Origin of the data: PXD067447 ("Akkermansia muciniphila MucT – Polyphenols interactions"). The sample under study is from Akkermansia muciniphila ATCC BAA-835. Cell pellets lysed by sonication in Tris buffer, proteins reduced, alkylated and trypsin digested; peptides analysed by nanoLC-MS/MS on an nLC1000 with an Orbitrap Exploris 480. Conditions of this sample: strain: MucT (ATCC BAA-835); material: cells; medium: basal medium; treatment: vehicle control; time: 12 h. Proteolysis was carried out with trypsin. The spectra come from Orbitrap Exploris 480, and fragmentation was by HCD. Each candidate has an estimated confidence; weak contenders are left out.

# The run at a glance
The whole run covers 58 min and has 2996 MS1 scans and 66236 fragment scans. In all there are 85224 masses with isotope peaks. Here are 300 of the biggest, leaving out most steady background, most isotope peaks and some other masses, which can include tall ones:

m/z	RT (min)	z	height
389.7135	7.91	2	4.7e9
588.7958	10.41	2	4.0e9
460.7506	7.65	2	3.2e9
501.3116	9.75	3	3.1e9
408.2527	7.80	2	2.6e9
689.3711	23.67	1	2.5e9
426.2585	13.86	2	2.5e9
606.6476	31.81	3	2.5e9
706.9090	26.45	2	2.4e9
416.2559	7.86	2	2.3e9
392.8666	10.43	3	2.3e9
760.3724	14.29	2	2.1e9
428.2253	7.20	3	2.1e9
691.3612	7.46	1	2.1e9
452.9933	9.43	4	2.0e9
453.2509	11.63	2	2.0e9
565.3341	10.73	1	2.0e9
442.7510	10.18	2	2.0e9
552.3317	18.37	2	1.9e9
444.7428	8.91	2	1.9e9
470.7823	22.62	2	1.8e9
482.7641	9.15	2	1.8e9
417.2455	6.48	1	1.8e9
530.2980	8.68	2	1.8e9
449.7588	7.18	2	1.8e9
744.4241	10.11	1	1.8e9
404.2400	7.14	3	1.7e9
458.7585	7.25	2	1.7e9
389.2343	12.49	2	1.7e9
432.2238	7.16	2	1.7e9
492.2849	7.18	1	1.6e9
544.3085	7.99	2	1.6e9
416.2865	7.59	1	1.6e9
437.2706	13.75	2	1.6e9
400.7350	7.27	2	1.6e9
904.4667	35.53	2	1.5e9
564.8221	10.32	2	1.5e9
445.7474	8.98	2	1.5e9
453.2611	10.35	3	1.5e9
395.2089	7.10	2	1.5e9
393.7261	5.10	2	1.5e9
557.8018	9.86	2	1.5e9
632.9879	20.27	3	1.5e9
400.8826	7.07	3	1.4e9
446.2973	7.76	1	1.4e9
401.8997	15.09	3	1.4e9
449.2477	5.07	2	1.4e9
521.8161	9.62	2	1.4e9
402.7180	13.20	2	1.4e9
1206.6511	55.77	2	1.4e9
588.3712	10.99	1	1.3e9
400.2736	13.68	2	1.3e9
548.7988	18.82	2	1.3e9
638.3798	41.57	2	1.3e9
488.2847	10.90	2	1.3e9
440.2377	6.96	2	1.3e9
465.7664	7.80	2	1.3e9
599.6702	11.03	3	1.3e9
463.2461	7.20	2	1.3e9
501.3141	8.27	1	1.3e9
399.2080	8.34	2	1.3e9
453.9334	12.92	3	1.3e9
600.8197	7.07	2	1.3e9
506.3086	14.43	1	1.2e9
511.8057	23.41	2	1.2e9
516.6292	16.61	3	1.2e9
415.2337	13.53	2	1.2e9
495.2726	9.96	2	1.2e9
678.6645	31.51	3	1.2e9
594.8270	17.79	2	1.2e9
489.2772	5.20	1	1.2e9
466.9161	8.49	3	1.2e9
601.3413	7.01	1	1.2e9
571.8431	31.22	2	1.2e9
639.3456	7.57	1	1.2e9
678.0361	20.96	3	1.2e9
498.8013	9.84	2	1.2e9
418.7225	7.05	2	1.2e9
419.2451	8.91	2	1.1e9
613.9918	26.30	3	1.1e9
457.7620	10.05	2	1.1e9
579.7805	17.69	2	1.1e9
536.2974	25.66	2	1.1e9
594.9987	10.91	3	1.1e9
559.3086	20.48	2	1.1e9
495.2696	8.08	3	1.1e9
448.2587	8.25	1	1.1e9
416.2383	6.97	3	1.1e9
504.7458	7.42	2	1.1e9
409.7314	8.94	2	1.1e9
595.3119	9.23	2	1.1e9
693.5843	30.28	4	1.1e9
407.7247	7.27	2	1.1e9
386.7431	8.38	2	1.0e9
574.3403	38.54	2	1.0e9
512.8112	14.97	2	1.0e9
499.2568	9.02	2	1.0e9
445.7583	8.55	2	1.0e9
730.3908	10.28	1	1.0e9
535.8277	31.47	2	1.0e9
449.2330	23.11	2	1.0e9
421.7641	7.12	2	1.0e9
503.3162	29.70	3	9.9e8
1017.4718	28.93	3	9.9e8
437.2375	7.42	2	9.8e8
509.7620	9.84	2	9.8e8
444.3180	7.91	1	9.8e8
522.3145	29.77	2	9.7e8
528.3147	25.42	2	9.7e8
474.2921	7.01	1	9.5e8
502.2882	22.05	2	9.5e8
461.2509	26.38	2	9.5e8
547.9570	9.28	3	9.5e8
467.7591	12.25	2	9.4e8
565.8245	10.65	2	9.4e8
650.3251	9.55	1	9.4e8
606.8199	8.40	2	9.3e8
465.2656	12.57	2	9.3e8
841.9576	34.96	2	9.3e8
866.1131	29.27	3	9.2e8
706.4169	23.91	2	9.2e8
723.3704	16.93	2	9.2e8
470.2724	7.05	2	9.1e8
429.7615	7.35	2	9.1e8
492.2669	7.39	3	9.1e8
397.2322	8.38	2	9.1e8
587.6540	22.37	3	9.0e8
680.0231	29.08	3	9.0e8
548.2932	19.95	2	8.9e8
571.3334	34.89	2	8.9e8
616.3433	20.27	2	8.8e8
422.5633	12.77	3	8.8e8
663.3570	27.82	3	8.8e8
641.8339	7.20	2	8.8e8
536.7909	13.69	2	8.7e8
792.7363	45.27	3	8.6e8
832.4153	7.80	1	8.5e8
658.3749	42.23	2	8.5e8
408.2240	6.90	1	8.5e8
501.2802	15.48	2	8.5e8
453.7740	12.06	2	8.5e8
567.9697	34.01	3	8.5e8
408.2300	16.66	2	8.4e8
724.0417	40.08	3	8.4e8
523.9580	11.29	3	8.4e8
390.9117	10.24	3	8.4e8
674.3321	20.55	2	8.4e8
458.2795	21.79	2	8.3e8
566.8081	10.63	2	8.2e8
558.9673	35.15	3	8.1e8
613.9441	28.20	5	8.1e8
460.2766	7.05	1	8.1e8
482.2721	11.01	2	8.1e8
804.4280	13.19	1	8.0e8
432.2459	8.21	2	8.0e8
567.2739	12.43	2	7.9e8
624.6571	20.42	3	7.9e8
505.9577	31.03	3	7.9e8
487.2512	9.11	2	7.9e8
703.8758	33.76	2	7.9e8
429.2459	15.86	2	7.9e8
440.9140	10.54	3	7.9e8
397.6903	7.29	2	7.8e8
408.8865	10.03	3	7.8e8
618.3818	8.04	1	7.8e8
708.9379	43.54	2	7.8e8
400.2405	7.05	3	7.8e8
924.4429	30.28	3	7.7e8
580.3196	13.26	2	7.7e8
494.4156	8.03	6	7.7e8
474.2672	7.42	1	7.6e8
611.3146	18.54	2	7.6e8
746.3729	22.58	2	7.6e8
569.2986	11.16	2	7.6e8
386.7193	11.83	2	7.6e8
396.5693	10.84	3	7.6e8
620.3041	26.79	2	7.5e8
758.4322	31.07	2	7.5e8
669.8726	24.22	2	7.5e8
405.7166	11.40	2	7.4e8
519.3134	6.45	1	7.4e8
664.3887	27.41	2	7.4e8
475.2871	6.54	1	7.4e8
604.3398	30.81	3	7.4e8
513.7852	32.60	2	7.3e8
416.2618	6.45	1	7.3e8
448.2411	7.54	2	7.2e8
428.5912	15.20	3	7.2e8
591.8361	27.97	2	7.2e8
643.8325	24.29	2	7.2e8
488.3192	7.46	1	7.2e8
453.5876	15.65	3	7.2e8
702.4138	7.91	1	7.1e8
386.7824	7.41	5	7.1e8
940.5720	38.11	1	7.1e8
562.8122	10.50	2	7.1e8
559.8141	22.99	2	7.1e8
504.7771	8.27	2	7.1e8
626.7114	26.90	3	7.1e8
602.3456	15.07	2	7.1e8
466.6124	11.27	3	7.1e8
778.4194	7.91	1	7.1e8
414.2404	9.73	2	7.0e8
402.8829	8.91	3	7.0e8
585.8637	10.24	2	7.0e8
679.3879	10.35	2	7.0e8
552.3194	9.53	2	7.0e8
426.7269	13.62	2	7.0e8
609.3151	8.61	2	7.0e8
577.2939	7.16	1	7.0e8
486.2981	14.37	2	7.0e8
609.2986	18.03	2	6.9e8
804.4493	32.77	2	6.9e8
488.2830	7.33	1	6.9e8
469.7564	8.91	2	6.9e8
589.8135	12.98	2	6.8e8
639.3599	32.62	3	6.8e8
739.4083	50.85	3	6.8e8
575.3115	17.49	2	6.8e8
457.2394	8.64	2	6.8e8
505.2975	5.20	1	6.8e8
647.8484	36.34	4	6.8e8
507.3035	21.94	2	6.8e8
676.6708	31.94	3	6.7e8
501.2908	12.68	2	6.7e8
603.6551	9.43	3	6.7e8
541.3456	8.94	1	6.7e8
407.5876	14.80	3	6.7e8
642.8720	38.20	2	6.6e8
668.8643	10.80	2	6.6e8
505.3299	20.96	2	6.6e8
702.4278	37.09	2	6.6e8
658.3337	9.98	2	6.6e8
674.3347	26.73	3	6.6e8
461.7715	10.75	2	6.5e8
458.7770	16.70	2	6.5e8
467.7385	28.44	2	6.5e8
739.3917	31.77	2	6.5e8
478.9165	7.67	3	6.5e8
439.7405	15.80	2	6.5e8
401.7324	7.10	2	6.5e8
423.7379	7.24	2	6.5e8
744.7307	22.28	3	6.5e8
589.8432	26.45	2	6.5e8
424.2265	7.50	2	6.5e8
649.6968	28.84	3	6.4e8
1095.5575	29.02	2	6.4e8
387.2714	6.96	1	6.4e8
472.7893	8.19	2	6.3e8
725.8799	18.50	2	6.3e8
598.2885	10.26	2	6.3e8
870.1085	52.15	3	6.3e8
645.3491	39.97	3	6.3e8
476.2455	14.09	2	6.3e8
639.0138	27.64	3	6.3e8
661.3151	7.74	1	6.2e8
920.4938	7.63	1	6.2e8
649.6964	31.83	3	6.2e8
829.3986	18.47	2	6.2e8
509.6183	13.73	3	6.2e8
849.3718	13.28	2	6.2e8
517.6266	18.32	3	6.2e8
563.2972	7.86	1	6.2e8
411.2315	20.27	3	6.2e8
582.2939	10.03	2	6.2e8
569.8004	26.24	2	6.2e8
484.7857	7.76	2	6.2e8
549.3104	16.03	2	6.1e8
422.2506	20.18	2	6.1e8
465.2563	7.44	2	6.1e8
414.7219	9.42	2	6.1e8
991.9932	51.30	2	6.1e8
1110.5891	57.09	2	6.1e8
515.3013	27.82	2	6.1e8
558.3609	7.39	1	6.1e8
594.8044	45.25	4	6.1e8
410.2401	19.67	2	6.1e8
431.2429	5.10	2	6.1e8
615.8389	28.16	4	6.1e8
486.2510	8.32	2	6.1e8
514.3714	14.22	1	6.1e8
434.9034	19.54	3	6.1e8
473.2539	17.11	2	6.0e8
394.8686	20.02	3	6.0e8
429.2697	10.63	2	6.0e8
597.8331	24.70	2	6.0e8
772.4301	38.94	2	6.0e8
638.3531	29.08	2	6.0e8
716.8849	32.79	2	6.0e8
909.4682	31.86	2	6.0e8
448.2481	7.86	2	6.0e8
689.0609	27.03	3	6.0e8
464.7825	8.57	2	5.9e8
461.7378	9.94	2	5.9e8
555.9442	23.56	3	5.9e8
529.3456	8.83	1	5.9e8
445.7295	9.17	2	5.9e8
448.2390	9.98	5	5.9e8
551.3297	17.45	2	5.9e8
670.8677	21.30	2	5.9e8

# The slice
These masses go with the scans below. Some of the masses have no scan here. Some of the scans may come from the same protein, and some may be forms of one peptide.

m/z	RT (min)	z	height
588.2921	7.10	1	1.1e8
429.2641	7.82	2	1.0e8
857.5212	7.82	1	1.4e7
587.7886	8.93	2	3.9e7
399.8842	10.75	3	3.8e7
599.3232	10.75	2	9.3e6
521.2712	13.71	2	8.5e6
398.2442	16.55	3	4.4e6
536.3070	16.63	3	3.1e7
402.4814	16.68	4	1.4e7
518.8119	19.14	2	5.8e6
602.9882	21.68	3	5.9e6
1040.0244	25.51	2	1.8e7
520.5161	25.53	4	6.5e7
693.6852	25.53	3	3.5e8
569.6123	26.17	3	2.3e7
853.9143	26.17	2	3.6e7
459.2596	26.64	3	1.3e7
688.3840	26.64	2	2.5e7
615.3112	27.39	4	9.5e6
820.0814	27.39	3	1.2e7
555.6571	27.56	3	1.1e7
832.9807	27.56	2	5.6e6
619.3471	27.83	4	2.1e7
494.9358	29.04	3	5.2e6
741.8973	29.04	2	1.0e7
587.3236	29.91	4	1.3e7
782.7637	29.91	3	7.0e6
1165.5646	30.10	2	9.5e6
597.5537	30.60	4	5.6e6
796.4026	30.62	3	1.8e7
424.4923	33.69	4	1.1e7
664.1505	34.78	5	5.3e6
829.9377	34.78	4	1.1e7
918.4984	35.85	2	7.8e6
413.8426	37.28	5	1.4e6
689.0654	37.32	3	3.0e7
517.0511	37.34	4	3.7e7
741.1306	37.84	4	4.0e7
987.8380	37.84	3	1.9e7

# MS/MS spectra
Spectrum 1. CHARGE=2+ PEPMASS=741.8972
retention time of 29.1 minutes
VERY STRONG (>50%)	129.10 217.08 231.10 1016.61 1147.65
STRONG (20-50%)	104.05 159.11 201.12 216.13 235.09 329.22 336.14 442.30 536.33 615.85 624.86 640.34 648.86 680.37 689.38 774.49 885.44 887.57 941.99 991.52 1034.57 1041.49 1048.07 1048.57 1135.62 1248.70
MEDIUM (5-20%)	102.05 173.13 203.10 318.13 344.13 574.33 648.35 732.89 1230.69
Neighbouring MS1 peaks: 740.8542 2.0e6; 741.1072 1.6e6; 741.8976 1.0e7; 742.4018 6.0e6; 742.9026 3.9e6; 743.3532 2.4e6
Assignments: y2 = 235.09, y3 = 336.14, y9 = 1041.49, b2 = 201.12, b3 = 329.22, b4 = 442.30, b7 = 774.49, b8 = 887.57, b9 = 1016.61, b10 = 1147.65, b10++ = 574.33, b11 = 1248.70, b11++ = 624.86, b12++ = 689.38, y2-H2O = 217.08, y3-H2O = 318.13, b11-H2O = 1230.69, b11-H2O++ = 615.85, b12-H2O++ = 680.37, a2 = 173.13, parent-H2O++ = 732.89, internal TE-CO = 203.10, internal SK = 216.13, internal TE = 231.10, E immonium = 102.05, M immonium = 104.05
Best candidate: ISKIKGFLEMTES (prob. 0.99)
From: RNA polymerase sigma factor SigA (sigA, B2UM02)

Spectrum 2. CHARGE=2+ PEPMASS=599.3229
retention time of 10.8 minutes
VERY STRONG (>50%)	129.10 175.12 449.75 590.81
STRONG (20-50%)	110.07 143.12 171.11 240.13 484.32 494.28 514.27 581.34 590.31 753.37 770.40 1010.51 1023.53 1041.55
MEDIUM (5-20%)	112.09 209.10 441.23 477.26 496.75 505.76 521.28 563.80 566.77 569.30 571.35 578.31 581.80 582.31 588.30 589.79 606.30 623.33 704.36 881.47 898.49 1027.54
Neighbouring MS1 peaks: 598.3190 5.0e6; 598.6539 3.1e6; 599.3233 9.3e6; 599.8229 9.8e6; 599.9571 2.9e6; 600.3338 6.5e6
Assignments: y1 = 175.12, y3 = 494.28, y4 = 623.33, y5 = 770.40, y6 = 898.49, y6++ = 449.75, y7 = 1027.54, y7++ = 514.27, y8++ = 563.80, b2 = 171.11, b6 = 704.36, b8 = 1023.53, y3-NH3 = 477.26, y4-NH3 = 606.30, y5-NH3 = 753.37, y6-NH3 = 881.47, y6-NH3++ = 441.23, y7-NH3 = 1010.51, y7-NH3++ = 505.76, a2 = 143.12, parent-H2O++ = 590.31, parent-NH3++ = 590.81, R-NH3 immonium = 112.09
Best candidate: AVEKFEYRR (prob. 0.99)
From: RNA polymerase sigma factor SigA (sigA, B2UM02)

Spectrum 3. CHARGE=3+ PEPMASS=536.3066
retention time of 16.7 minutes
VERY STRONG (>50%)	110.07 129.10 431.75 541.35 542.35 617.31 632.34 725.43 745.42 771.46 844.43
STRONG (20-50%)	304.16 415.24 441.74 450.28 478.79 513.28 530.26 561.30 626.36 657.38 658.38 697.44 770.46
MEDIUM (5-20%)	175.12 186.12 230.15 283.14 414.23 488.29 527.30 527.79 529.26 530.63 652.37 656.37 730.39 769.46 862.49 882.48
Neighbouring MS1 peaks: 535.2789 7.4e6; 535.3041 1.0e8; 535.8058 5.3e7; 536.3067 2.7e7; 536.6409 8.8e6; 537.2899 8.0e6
Assignments: y1 = 175.12, y2 = 304.16, y4 = 561.30, y5 = 632.34, y6 = 745.42, y7 = 882.48, y7++ = 441.74, b4 = 513.28, b5 = 626.36, b6 = 725.43, b7 = 862.49, b7++ = 431.75, b8++ = 488.29, b11++ = 652.37, a6 = 697.44, parent-NH3+++ = 530.63, internal HLAK = 450.28, H immonium = 110.07
Best candidate: RINELVHLAKEER (prob. 0.99)
From: Ferritin (Amuc_1703, B2UM77)
Looks chimeric with: DGKLDPVIGR, 2+, precursor 535.31. Ions: b4 = 414.23, b5 = 529.26, y5 = 541.35, y6 = 656.37, y7 = 769.46

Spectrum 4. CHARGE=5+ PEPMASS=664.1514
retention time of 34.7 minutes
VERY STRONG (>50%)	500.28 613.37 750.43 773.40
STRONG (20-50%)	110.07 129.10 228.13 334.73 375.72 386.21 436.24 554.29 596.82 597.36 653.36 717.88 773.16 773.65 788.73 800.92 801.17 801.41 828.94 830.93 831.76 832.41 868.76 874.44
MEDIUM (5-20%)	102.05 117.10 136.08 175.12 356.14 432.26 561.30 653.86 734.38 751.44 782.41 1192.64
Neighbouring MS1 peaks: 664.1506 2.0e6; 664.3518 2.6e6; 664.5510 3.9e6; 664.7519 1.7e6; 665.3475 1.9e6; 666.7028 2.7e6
Assignments: y1 = 175.12, y4 = 500.28, y5 = 613.37, y6 = 750.43, y6++ = 375.72, y7++ = 432.26, y9++ = 561.30, y10 = 1192.64, y10++ = 596.82, y11++ = 653.36, y12++ = 717.88, y13++ = 782.41, y14++ = 830.93, y14+++ = 554.29, y19+++ = 734.38, y20+++ = 788.73, y21+++ = 831.76, y22+++ = 874.44, b2 = 228.13, b14++ = 828.94, y13-H2O++ = 773.40, internal PEE = 356.14, E immonium = 102.05, H immonium = 110.07, Y immonium = 136.08
Best candidate: VQKQLVQEYGREPTPEEIAEEIHLPVER (prob. 0.99)
From: RNA polymerase sigma factor SigA (sigA, B2UM02)

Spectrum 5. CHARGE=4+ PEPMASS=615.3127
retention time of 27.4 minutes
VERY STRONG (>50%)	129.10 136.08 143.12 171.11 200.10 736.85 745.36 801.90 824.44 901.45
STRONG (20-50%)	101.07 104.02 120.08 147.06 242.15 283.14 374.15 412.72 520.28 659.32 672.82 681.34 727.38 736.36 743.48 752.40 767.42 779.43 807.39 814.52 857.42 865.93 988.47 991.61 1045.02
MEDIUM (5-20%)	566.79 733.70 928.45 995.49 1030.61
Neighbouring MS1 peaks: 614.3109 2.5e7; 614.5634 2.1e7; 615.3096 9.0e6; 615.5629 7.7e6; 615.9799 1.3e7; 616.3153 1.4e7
Assignments: y7 = 752.40, y9 = 995.49, y13++ = 745.36, y14++ = 801.90, y15++ = 865.93, y16++ = 901.45, y17++ = 988.47, y17+++ = 659.32, y18++ = 1045.02, b2 = 171.11, b3 = 242.15, y1-H2O = 129.10, y12-NH3++ = 672.82, y13-H2O++ = 736.36, y13-NH3++ = 736.85, y15-NH3++ = 857.42, a2 = 143.12, internal AQ = 200.10, internal C(+71.04)AQ = 374.15, Q immonium = 101.07, F immonium = 120.08
Best candidate: GLAQLC(+71.04)AQIQQTHQDASGSFRK (prob. 0.90)
From: RNA polymerase sigma factor SigA (sigA, B2UM02)

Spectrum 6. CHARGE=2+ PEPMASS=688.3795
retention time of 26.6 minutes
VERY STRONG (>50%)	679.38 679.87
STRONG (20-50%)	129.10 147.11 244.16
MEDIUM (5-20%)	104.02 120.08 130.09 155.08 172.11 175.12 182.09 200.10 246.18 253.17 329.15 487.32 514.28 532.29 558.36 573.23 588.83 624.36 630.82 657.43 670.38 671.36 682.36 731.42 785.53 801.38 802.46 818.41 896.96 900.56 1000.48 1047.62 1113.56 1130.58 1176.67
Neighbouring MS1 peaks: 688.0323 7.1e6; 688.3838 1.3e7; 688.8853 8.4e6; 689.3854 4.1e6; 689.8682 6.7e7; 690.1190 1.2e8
Assignments: y1 = 147.11, y2 = 246.18, y5 = 487.32, y6 = 558.36, y7 = 657.43, y8 = 785.53, y9 = 900.56, y10 = 1047.62, y11 = 1176.67, y11++ = 588.83, y12++ = 624.36, b2 = 200.10, b3 = 329.15, b7 = 818.41, b11 = 1130.58, y1-H2O = 129.10, y1-NH3 = 130.09, b2-H2O = 182.09, b5-H2O = 573.23, b7-NH3 = 801.38, b10-NH3 = 1000.48, b11-NH3 = 1113.56, a2 = 172.11, parent-H2O++ = 679.38, parent-NH3++ = 679.87, F immonium = 120.08
Best candidate: QAEFDKVAGALVK (prob. 0.90)
From: RNA polymerase sigma factor SigA (sigA, B2UM02)

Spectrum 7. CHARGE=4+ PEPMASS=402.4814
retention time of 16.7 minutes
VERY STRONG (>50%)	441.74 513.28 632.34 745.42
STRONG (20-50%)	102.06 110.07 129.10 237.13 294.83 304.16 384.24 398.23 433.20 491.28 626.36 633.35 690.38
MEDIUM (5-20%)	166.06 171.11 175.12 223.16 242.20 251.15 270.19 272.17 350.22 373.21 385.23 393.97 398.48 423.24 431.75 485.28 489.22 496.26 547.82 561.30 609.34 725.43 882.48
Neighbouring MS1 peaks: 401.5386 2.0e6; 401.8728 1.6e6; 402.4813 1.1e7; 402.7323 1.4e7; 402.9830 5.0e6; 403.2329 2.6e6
Same neutral mass as scan 3, in a different charge state and at about the same time. Recurring here: that scan's b7++, y1, y2, y4, y5, y6, y7 and y7++.
Assignments: y1 = 175.12, y2 = 304.16, y3 = 433.20, y4 = 561.30, y5 = 632.34, y6 = 745.42, y6++ = 373.21, y7 = 882.48, y7++ = 441.74, y7+++ = 294.83, y8++ = 491.28, y9++ = 547.82, b2 = 270.19, b3 = 384.24, b4 = 513.28, b5 = 626.36, b6 = 725.43, b7++ = 431.75, b5-NH3 = 609.34, b7-NH3++ = 423.24, a2 = 242.20, a4 = 485.28, parent-NH3++++ = 398.23, internal HL-CO = 223.16, internal VH = 237.13, internal HL = 251.15, internal LVH = 350.22, E immonium = 102.06, H immonium = 110.07, parent-NH3++++ iso1 = 398.48
Best candidate: RINELVHLAKEER (prob. 0.99)
From: Ferritin (Amuc_1703, B2UM77)

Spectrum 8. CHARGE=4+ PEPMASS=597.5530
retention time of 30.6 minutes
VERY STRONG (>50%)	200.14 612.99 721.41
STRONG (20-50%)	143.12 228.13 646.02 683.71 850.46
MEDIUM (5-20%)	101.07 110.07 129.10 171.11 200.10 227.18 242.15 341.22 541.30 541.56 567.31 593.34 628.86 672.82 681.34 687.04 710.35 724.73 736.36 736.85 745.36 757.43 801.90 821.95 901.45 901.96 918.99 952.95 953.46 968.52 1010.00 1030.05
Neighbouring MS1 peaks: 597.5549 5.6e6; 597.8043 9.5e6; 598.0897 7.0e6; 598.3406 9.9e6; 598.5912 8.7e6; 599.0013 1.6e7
Relative to scan 5, this peptide measures about 71.04 Da lighter. Recurring here: that scan's b2, b3, y13++, y14++ and y16++. Shifted by that mass, divided by the ion's charge: scan 5's y17++ to 952.95.
Assignments: y12++ = 681.34, y13++ = 745.36, y14++ = 801.90, y16++ = 901.45, y17++ = 952.95, b2 = 171.11, b3 = 242.15, y1-H2O = 129.10, y12-NH3++ = 672.82, y13-H2O++ = 736.36, y13-NH3++ = 736.85, a2 = 143.12, Q immonium = 101.07, H immonium = 110.07, y16++ iso1 = 901.96, y17++ iso1 = 953.46
Best candidate: GLAQLCAQIQQTHQDASGSFRK (prob. 0.90)
From: RNA polymerase sigma factor SigA (sigA, B2UM02)

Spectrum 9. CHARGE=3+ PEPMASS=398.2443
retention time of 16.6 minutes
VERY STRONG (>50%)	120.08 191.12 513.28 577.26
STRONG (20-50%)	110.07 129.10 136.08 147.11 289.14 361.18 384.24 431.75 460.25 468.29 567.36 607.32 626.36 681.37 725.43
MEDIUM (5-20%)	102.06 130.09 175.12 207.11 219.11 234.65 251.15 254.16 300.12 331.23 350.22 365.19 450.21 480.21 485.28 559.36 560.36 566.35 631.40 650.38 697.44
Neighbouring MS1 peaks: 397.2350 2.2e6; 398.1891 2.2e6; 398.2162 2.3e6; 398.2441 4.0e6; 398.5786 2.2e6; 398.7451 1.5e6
Against scan 7, the neutral mass is about 414.19 Da lighter. Recurring here: scan 7's b3, b4, b5, b6 and b7++. Shifted by that mass, divided by the ion's charge: scan 7's y4 to 147.11 (y1 here), y6 to 331.23 (y3 here), y7 to 468.29 (y4 here), y7++ to 234.65 (y4++ here).
Assignments: y1 = 147.11, y3 = 331.23, y4 = 468.29, y4++ = 234.65, y5 = 567.36, b3 = 384.24, b4 = 513.28, b5 = 626.36, b6 = 725.43, b7++ = 431.75, y1-H2O = 129.10, y1-NH3 = 130.09, a4 = 485.28, E immonium = 102.06, H immonium = 110.07
Best candidate: RINELVHLAK (prob. 0.99)
From: Ferritin (Amuc_1703, B2UM77)

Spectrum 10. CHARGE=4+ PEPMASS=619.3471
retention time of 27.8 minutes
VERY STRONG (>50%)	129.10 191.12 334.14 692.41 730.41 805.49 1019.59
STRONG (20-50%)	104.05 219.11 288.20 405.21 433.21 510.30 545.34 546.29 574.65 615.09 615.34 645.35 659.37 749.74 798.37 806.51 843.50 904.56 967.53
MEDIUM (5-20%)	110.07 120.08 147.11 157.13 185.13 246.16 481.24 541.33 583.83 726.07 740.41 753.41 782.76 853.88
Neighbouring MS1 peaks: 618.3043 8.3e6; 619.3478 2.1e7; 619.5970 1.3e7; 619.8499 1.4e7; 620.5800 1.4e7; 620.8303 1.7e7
Assignments: y2 = 288.20, y5 = 659.37, y6 = 730.41, y7 = 843.50, y12++ = 740.41, y14+++ = 574.65, y16++ = 967.53, y16+++ = 645.35, y18+++ = 726.07, y19+++ = 749.74, y20+++ = 782.76, b5 = 541.33, b7 = 753.41, y9-H2O++ = 546.29, parent-NH3++++ = 615.09, H immonium = 110.07, parent-NH3++++ iso1 = 615.34
Best candidate: KVALEPDNKELKEHLAELELR (prob. 0.99)
From: RNA polymerase sigma factor SigA (sigA, B2UM02)

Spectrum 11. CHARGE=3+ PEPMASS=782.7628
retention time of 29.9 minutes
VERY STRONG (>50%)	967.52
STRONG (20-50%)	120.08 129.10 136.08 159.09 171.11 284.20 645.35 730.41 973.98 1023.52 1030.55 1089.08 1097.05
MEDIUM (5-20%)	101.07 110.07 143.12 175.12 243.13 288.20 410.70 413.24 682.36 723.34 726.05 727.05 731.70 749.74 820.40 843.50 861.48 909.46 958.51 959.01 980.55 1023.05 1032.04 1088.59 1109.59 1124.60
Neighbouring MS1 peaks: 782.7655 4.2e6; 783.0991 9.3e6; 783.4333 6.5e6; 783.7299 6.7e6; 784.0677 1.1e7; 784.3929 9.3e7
Compared with scan 10, the neutral mass is about 128.09 Da lighter. Shared peaks include scan 10's y2, y6, y7, y16++, y18+++ and y19+++. Moved by the same mass: that scan's b5 to 413.24 (b4 here).
Assignments: y1 = 175.12, y2 = 288.20, y6 = 730.41, y7 = 843.50, y8 = 980.55, y14++ = 861.48, y16++ = 967.52, y17++ = 1032.04, y18++ = 1088.59, y18+++ = 726.05, y19+++ = 749.74, b2 = 171.11, b3 = 284.20, b4 = 413.24, b10 = 1109.59, y16-H2O++ = 958.51, y16-NH3++ = 959.01, y17-NH3++ = 1023.52, a2 = 143.12, internal LE = 243.13, H immonium = 110.07, y18++ iso1 = 1089.08
Best candidate: VALEPDNKELKEHLAELELR (prob. 0.99)
From: RNA polymerase sigma factor SigA (sigA, B2UM02)

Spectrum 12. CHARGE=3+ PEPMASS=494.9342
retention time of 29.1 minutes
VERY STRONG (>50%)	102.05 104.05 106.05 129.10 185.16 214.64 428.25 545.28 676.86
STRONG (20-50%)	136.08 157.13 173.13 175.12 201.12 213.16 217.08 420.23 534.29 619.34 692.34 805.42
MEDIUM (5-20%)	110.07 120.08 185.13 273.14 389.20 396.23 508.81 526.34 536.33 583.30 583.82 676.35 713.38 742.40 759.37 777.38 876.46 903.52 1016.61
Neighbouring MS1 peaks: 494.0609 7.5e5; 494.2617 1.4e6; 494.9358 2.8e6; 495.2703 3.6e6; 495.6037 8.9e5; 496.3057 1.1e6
Assignments: y1 = 106.05, b2 = 201.12, b9 = 1016.61, b9++ = 508.81, y2-H2O = 217.08, y12-H2O++ = 676.35, a2 = 173.13, E immonium = 102.05, M immonium = 104.05, F immonium = 120.08
Best candidate: ISKIKGFLEMTES (prob. 0.90)
From: RNA polymerase sigma factor SigA (sigA, B2UM02)

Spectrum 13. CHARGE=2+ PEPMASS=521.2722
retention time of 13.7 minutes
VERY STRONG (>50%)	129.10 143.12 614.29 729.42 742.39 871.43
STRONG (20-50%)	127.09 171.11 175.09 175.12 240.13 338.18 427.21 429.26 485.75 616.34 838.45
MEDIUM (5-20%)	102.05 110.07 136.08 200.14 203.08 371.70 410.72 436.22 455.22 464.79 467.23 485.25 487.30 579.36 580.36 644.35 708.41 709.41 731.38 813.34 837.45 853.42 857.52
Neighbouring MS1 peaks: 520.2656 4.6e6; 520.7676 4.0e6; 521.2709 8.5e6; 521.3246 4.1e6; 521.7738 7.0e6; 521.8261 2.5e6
Relative to scan 2, this peptide measures about 156.10 Da lighter. Shared peaks include scan 2's b2 and y1. Shifted by that mass, divided by the ion's charge: that scan's y3 to 338.18 (y2 here), y4 to 467.23 (y3 here), y5 to 614.29 (y4 here), y6 to 742.39 (y5 here), y6++ to 371.70 (y5++ here).
Assignments: y1 = 175.12, y2 = 338.18, y3 = 467.23, y4 = 614.29, y5 = 742.39, y5++ = 371.70, y6 = 871.43, y6++ = 436.22, y7++ = 485.75, b2 = 171.11, y6-H2O = 853.42, y6-H2O++ = 427.21, a2 = 143.12, E immonium = 102.05, Y immonium = 136.08
Best candidate: AVEKFEYR (prob. 0.99)
From: RNA polymerase sigma factor SigA (sigA, B2UM02)
Looks chimeric with: IAKIEVVNR, 2+, precursor 521.33. Ions: y4 = 487.30, y5 = 616.34, y6 = 729.42, y7 = 857.52

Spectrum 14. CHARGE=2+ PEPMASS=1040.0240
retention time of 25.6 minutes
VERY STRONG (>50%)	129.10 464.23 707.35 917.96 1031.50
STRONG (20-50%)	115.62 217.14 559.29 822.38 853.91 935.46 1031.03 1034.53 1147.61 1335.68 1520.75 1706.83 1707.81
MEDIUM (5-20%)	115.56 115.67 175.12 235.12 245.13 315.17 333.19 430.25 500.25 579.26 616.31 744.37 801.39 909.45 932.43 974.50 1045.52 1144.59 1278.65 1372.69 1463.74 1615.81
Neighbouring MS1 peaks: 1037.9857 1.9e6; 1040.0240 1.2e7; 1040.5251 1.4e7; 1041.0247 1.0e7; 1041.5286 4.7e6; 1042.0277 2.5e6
Assignments: y1 = 175.12, y3 = 333.19, y4 = 464.23, y5 = 579.26, y6 = 707.35, y7 = 822.38, y8 = 935.46, y9 = 1034.53, y10 = 1147.61, y11 = 1278.65, y12 = 1335.68, y13 = 1463.74, y14 = 1520.75, y16 = 1706.83, y16++ = 853.91, y17++ = 917.96, y18++ = 974.50, b2 = 245.13, b4 = 430.25, b5 = 559.29, b6 = 616.31, b7 = 744.37, b8 = 801.39, b9 = 932.43, b10 = 1045.52, b11 = 1144.59, b13 = 1372.69, b15 = 1615.81, y17-NH3++ = 909.45, a2 = 217.14, internal KGE = 315.17
Best candidate: MIKGEGQGMLVLDKDMSAR (prob. 0.99)
From: Ferritin (Amuc_1703, B2UM77)

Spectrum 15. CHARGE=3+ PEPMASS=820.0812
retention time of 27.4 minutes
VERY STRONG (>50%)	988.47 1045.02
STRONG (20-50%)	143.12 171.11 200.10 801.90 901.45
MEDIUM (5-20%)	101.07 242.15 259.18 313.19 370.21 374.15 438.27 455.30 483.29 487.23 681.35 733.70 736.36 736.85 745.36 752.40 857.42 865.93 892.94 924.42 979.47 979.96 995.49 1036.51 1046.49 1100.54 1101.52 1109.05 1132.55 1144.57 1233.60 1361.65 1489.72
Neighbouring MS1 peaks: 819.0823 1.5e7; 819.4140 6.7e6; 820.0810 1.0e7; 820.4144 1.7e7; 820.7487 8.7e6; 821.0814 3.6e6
Same neutral mass as scan 5, in a different charge state and at about the same time. The peaks in common include scan 5's y7, y9, y13++, y14++, y15++, y16++, y17++ and y18++.
Assignments: y7 = 752.40, y9 = 995.49, y10 = 1132.55, y11 = 1233.60, y12 = 1361.65, y13 = 1489.72, y13++ = 745.36, y14++ = 801.90, y15++ = 865.93, y16++ = 901.45, y17++ = 988.47, y18++ = 1045.02, y19++ = 1109.05, y20++ = 1144.57, b2 = 171.11, b3 = 242.15, b4 = 370.21, b5 = 483.29, y13-H2O++ = 736.36, y13-NH3++ = 736.85, y15-NH3++ = 857.42, y16-NH3++ = 892.94, y17-H2O++ = 979.47, y17-NH3++ = 979.96, y18-NH3++ = 1036.51, y19-NH3++ = 1100.54, a2 = 143.12, a5 = 455.30, internal AQ = 200.10, internal LAQ = 313.19, internal C(+71.04)AQ = 374.15, internal AQLC(+71.04) = 487.23, Q immonium = 101.07
Best candidate: GLAQLC(+71.04)AQIQQTHQDASGSFRK (prob. 0.90)
From: RNA polymerase sigma factor SigA (sigA, B2UM02)

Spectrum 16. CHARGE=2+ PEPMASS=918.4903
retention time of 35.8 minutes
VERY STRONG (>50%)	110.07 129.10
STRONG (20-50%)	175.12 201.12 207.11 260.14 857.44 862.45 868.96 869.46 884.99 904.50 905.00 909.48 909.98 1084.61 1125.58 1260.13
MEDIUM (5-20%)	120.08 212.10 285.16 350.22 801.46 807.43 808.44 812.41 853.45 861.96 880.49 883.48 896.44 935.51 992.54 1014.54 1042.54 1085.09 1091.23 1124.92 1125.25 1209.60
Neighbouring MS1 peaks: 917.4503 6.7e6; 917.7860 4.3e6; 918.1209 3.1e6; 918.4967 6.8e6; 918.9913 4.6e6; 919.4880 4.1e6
Assignments: -
Best candidate: not identified

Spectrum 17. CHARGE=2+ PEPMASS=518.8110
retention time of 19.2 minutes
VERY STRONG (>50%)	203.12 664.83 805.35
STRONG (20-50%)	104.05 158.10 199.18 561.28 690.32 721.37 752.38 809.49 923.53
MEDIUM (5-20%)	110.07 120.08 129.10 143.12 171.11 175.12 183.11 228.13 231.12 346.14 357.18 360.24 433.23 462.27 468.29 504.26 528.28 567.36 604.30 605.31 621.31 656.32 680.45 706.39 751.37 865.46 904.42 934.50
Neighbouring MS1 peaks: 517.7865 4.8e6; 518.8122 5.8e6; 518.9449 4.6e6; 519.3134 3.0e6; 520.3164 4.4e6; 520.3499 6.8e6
Compared with scan 9, the neutral mass is about 156.10 Da lighter. Shared peaks include that scan's y4 and y5. Moved by the same mass: that scan's b3 to 228.13 (b2 here), b4 to 357.18 (b3 here).
Assignments: y4 = 468.29, y5 = 567.36, y6 = 680.45, y7 = 809.49, y8 = 923.53, y8++ = 462.27, b2 = 228.13, b3 = 357.18, b6 = 706.39, y1-H2O = 129.10, H immonium = 110.07
Best candidate: INELVHLAK (prob. 0.99)
From: Ferritin (Amuc_1703, B2UM77)

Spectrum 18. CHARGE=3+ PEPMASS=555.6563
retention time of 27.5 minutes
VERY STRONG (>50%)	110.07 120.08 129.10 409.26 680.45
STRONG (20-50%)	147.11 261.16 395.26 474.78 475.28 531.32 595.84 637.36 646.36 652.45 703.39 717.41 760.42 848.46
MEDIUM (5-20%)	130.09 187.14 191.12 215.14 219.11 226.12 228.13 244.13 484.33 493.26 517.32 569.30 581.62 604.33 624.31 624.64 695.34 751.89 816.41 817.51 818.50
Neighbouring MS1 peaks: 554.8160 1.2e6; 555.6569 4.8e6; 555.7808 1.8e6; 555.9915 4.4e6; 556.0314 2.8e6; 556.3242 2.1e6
Assignments: y1 = 147.11, y2 = 261.16, y4 = 475.28, y5 = 604.33, y6 = 717.41, y7 = 848.46, y8++ = 493.26, b2 = 215.14, b4 = 484.33, b6 = 680.45, b7 = 817.51, b7++ = 409.26, b8++ = 474.78, b9++ = 531.32, b10++ = 595.84, b11++ = 646.36, y1-H2O = 129.10, y1-NH3 = 130.09, y2-NH3 = 244.13, b11-H2O++ = 637.36, a2 = 187.14, a6 = 652.45, internal IN = 228.13, H immonium = 110.07
Best candidate: TIRIPVHMIETINK (prob. 0.99)
From: RNA polymerase sigma factor SigA (sigA, B2UM02)

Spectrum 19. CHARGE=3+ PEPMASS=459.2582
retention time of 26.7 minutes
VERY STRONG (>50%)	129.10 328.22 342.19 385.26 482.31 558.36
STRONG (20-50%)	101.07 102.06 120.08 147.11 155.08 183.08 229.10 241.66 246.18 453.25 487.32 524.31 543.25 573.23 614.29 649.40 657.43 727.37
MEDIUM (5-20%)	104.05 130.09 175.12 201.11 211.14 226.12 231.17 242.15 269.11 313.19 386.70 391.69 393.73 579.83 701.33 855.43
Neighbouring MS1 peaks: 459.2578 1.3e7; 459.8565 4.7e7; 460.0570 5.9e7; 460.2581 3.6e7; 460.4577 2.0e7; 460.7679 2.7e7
The same neutral mass as scan 6, at another charge and at about the same time. Recurring here: that scan's y1, y2, y5, y6 and y7.
Assignments: y1 = 147.11, y2 = 246.18, y5 = 487.32, y6 = 558.36, y7 = 657.43, y10++ = 524.31, y1-H2O = 129.10, y1-NH3 = 130.09, y11-H2O++ = 579.83, b2-NH3 = 183.08, b5-H2O = 573.23, b6-H2O = 701.33, a1 = 101.07, parent-H2O+++ = 453.25, internal GAL = 242.15, internal AGAL = 313.19, E immonium = 102.06, F immonium = 120.08
Best candidate: QAEFDKVAGALVK (prob. 0.99)
From: RNA polymerase sigma factor SigA (sigA, B2UM02)
Looks chimeric with: AGREEALQMLEKKDTLPPIR, 5+, precursor 459.86. Ions: y1 = 175.12, y3 = 385.26, y4 = 482.31, b5 = 543.25, b6 = 614.29, b7 = 727.37, b8 = 855.43

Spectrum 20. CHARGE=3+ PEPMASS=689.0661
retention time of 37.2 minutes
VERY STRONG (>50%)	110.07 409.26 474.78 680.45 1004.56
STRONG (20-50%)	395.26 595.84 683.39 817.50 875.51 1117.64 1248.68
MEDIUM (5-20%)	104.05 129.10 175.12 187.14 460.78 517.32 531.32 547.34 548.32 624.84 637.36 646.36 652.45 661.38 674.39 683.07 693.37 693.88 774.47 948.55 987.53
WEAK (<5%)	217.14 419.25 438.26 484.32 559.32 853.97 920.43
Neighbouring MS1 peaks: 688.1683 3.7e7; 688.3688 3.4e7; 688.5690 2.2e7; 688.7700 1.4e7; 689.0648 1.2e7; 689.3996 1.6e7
Compared with scan 18, this peptide measures about 400.23 Da heavier. Shared peaks include that scan's b4, b6, b7, b7++, b8++, b9++, b10++ and b11++. Shifted by that mass: scan 18's y1 to 547.34 (y4 here), y2 to 661.38 (y5 here), y4 to 875.51 (y7 here), y5 to 1004.56 (y8 here), y6 to 1117.64 (y9 here).
Assignments: y1 = 175.12, y3 = 419.25, y4 = 547.34, y5 = 661.38, y6 = 774.47, y7 = 875.51, y7++ = 438.26, y8 = 1004.56, y9 = 1117.64, y9++ = 559.32, y10 = 1248.68, y10++ = 624.84, y11++ = 693.37, b4 = 484.32, b6 = 680.45, b7 = 817.50, b7++ = 409.26, b8 = 948.55, b8++ = 474.78, b9++ = 531.32, b10++ = 595.84, b11++ = 646.36, y8-NH3 = 987.53, b11-H2O++ = 637.36, a2 = 187.14, a6 = 652.45, parent-H2O+++ = 683.07, parent-NH3+++ = 683.39, M immonium = 104.05, H immonium = 110.07
Best candidate: TIRIPVHMIETINKLMR (prob. 0.99)
From: RNA polymerase sigma factor SigA (sigA, B2UM02)

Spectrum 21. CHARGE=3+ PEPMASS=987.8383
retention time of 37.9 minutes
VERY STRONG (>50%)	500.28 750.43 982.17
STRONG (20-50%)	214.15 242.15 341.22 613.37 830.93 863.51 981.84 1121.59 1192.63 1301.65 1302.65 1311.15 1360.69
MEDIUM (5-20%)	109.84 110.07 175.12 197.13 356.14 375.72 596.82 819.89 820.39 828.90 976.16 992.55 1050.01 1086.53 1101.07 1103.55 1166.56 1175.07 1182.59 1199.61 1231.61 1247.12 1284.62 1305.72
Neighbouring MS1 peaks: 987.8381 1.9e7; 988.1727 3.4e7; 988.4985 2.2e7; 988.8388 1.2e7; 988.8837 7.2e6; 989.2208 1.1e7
Compared with scan 4, this peptide measures about 355.23 Da lighter. Recurring here: that scan's y1, y4, y5, y6, y6++, y10, y10++ and y14++.
Assignments: y1 = 175.12, y4 = 500.28, y5 = 613.37, y6 = 750.43, y6++ = 375.72, y7 = 863.51, y8 = 992.55, y9 = 1121.59, y10 = 1192.63, y10++ = 596.82, y11 = 1305.72, y14++ = 830.93, y19++ = 1101.07, y20++ = 1182.59, y21++ = 1247.12, y22++ = 1311.15, y23++ = 1360.69, b2 = 242.15, b3 = 341.22, b9 = 1103.55, b11 = 1301.65, b14++ = 828.90, b18++ = 1050.01, b20++ = 1175.07, b21++ = 1231.61, b9-NH3 = 1086.53, b11-NH3 = 1284.62, b14-H2O++ = 819.89, b14-NH3++ = 820.39, b20-NH3++ = 1166.56, a2 = 214.15, parent-H2O+++ = 981.84, parent-NH3+++ = 982.17, internal PV = 197.13, internal PEE = 356.14, H immonium = 110.07, b11 iso1 = 1302.65
Best candidate: QLVQEYGREPTPEEIAEEIHLPVER (prob. 0.99)
From: RNA polymerase sigma factor SigA (sigA, B2UM02)

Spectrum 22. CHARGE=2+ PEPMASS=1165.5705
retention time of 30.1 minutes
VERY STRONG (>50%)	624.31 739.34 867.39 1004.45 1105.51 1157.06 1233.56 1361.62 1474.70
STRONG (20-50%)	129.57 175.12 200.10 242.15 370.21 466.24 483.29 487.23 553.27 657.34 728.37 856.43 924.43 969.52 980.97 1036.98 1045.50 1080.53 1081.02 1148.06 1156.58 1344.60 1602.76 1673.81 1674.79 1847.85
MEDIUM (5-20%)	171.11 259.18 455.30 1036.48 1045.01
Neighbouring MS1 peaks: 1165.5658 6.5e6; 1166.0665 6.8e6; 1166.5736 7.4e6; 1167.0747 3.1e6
Compared with scan 5, this peptide measures about 128.10 Da lighter. The peaks in common include that scan's b2 and b3. Moved by the same mass, divided by the ion's charge: scan 5's y7 to 624.31 (y6 here), y9 to 867.39 (y8 here), y17++ to 924.43 (y16++ here), y18++ to 980.97 (y17++ here).
Assignments: y1 = 175.12, y4 = 466.24, y5 = 553.27, y6 = 624.31, y7 = 739.34, y8 = 867.39, y9 = 1004.45, y10 = 1105.51, y11 = 1233.56, y12 = 1361.62, y13 = 1474.70, y14 = 1602.76, y15 = 1673.81, y16 = 1847.85, y16++ = 924.43, y17++ = 980.97, b2 = 171.11, b3 = 242.15, b4 = 370.21, b5 = 483.29, b6 = 657.34, b7 = 728.37, b8 = 856.43, b9 = 969.52, y12-NH3 = 1344.60, y18-NH3++ = 1036.48, a5 = 455.30, parent-NH3++ = 1157.06, internal AQ = 200.10, internal AQLC(+71.04) = 487.23, y18-NH3++ iso1 = 1036.98
Best candidate: GLAQLC(+71.04)AQIQQTHQDASGSFR (prob. 0.90)
From: RNA polymerase sigma factor SigA (sigA, B2UM02)

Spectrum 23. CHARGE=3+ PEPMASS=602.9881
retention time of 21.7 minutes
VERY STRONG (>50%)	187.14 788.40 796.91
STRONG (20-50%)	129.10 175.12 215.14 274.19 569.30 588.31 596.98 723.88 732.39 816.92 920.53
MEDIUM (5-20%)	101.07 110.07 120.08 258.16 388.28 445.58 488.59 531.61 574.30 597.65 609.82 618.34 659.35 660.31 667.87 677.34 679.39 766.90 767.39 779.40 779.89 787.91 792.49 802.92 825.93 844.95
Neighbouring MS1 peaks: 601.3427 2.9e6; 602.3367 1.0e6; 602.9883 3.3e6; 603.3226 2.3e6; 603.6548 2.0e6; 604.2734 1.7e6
Assignments: y1 = 175.12, y10++ = 618.34, y11++ = 667.87, y12++ = 732.39, y12+++ = 488.59, y13++ = 796.91, y13+++ = 531.61, y14+++ = 569.30, b2 = 215.14, b14++ = 816.92, y10-NH3++ = 609.82, y11-NH3++ = 659.35, y12-NH3++ = 723.88, y13-H2O++ = 787.91, y13-NH3++ = 788.40, y14-NH3++ = 844.95, a2 = 187.14, parent-H2O+++ = 596.98, Q immonium = 101.07, F immonium = 120.08
Best candidate: TLEEVGRQFSVTRER (prob. 0.90)
From: RNA polymerase sigma factor SigA (sigA, B2UM02)

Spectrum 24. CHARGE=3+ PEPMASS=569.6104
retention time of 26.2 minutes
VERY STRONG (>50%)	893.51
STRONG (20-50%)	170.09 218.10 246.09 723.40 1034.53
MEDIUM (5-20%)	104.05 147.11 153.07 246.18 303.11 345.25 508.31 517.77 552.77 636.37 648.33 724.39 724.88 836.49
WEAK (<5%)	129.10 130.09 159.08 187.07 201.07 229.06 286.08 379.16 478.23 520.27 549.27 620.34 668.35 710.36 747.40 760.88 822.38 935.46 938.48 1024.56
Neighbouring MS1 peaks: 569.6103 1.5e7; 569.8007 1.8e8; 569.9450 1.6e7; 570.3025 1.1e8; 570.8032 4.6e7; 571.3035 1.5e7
Against scan 14, this peptide measures about 372.22 Da lighter. The peaks in common include scan 14's y7, y8 and y9. Moved by the same mass: scan 14's b5 to 187.07 (b2 here).
Assignments: y7 = 822.38, y8 = 935.46, y9 = 1034.53, y9++ = 517.77, y12++ = 668.35, y14++ = 760.88, b2 = 187.07, a2 = 159.08, M immonium = 104.05
Best candidate: GEGQGMLVLDKDMSAR (prob. 0.90)
From: Ferritin (Amuc_1703, B2UM77)
Looks chimeric with: NMGLSQYVVK, 2+, precursor 569.80. Ions: y1 = 147.11, b2 = 246.09, y2 = 246.18, b3 = 303.11, y3 = 345.25, y4 = 508.31, y5 = 636.37, y6 = 723.40, y7 = 836.49, y8 = 893.51, y9 = 1024.56

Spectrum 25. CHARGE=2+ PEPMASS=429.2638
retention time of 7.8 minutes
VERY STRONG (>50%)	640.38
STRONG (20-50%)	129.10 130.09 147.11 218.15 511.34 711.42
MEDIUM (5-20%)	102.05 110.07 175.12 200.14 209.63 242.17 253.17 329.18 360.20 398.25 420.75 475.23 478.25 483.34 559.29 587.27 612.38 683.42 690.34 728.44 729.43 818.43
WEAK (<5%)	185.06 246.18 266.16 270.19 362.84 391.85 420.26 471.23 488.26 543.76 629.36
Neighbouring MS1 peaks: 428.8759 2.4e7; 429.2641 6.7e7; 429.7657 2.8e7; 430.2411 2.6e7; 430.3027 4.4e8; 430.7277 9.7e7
Assignments: y1 = 147.11, y2 = 218.15, b2 = 270.19, b3 = 398.25, b4 = 511.34, b5 = 640.38, b6 = 711.42, y1-H2O = 129.10, y1-NH3 = 130.09, y2-H2O = 200.14, y3-H2O = 329.18, b2-NH3 = 253.17, a4 = 483.34, a5 = 612.38, a6 = 683.42, parent-H2O++ = 420.26, parent-NH3++ = 420.75, E immonium = 102.05
Best candidate: IRQIEAK (prob. 0.99)
From: RNA polymerase sigma factor SigA (sigA, B2UM02)

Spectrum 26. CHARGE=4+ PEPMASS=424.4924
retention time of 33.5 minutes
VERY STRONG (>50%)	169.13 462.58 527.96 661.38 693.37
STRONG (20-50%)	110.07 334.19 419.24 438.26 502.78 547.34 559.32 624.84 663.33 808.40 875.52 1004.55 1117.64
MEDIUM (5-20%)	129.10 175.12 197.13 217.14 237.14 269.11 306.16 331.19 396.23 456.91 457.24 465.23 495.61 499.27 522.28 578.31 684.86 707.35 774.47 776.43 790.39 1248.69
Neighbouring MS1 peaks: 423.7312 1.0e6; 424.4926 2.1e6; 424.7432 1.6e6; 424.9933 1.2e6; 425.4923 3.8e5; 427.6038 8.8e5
Against scan 20, the neutral mass is about 370.24 Da lighter. Recurring here: that scan's y7, y7++, y8, y9, y9++, y10, y10++ and y11++. Shifted by that mass: that scan's b8 to 578.31 (b5 here).
Assignments: y1 = 175.12, y2 = 306.16, y3 = 419.24, y4 = 547.34, y5 = 661.38, y5++ = 331.19, y6 = 774.47, y7 = 875.52, y7++ = 438.26, y8 = 1004.55, y8++ = 502.78, y9 = 1117.64, y9++ = 559.32, y10 = 1248.69, y10++ = 624.84, y11++ = 693.37, y11+++ = 462.58, y12+++ = 495.61, y13+++ = 527.96, b5 = 578.31, y11-NH3++ = 684.86, internal PV-CO = 169.13, internal PV = 197.13, internal VH = 237.14, internal HM = 269.11, internal PVH = 334.19, internal PVHM = 465.23, internal PVHMIE = 707.35, H immonium = 110.07
Best candidate: IPVHMIETINKLMR (prob. 0.99)
From: RNA polymerase sigma factor SigA (sigA, B2UM02)

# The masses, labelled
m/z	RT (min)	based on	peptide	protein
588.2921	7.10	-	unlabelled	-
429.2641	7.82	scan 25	IRQIEAK	sigA
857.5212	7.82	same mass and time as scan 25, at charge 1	IRQIEAK	sigA
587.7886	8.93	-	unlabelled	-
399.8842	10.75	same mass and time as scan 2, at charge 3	AVEKFEYRR	sigA
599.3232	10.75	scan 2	AVEKFEYRR	sigA
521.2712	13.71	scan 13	AVEKFEYR	sigA
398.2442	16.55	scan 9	RINELVHLAK	Ferritin (B2UM77)
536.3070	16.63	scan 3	RINELVHLAKEER	Ferritin (B2UM77)
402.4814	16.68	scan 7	RINELVHLAKEER	Ferritin (B2UM77)
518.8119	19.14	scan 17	INELVHLAK	Ferritin (B2UM77)
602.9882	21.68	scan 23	TLEEVGRQFSVTRER	sigA
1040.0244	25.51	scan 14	MIKGEGQGMLVLDKDMSAR	Ferritin (B2UM77)
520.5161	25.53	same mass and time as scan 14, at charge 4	MIKGEGQGMLVLDKDMSAR	Ferritin (B2UM77)
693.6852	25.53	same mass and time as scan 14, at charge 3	MIKGEGQGMLVLDKDMSAR	Ferritin (B2UM77)
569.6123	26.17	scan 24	GEGQGMLVLDKDMSAR	Ferritin (B2UM77)
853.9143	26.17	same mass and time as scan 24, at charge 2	GEGQGMLVLDKDMSAR	Ferritin (B2UM77)
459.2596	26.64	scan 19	QAEFDKVAGALVK	sigA
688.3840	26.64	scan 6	QAEFDKVAGALVK	sigA
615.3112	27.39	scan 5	GLAQLC(+71.04)AQIQQTHQDASGSFRK	sigA
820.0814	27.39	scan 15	GLAQLC(+71.04)AQIQQTHQDASGSFRK	sigA
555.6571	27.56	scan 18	TIRIPVHMIETINK	sigA
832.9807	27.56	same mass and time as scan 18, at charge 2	TIRIPVHMIETINK	sigA
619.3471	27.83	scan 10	KVALEPDNKELKEHLAELELR	sigA
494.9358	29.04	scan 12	ISKIKGFLEMTES	sigA
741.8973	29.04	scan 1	ISKIKGFLEMTES	sigA
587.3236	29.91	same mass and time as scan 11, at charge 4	VALEPDNKELKEHLAELELR	sigA
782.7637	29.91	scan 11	VALEPDNKELKEHLAELELR	sigA
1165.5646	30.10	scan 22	GLAQLC(+71.04)AQIQQTHQDASGSFR	sigA
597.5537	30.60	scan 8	GLAQLCAQIQQTHQDASGSFRK	sigA
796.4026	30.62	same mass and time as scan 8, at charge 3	GLAQLCAQIQQTHQDASGSFRK	sigA
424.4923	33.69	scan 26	IPVHMIETINKLMR	sigA
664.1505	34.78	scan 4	VQKQLVQEYGREPTPEEIAEEIHLPVER	sigA
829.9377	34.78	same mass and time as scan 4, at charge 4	VQKQLVQEYGREPTPEEIAEEIHLPVER	sigA
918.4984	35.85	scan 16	unlabelled	-
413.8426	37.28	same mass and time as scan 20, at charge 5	TIRIPVHMIETINKLMR	sigA
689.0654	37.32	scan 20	TIRIPVHMIETINKLMR	sigA
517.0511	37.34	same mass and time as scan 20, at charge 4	TIRIPVHMIETINKLMR	sigA
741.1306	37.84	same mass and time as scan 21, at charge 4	QLVQEYGREPTPEEIAEEIHLPVER	sigA
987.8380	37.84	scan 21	QLVQEYGREPTPEEIAEEIHLPVER	sigA

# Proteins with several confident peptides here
- Scans 1, 2, 4, 5, 6, 8, 10, 11, 12, 13, 15, 18, 19, 20, 21, 22, 23, 25 and 26: 15 peptides of RNA polymerase sigma factor SigA (sigA, B2UM02). These scans cover residues 322-343, 358-370, 402-422, 487-495, 521-565, 644-665 and 676-688 of its 688 residues.
- Scans 3, 7, 9, 14, 17 and 24: 5 peptides of Ferritin (Amuc_1703, B2UM77). These scans cover residues 95-107 and 138-156 of its 164 residues.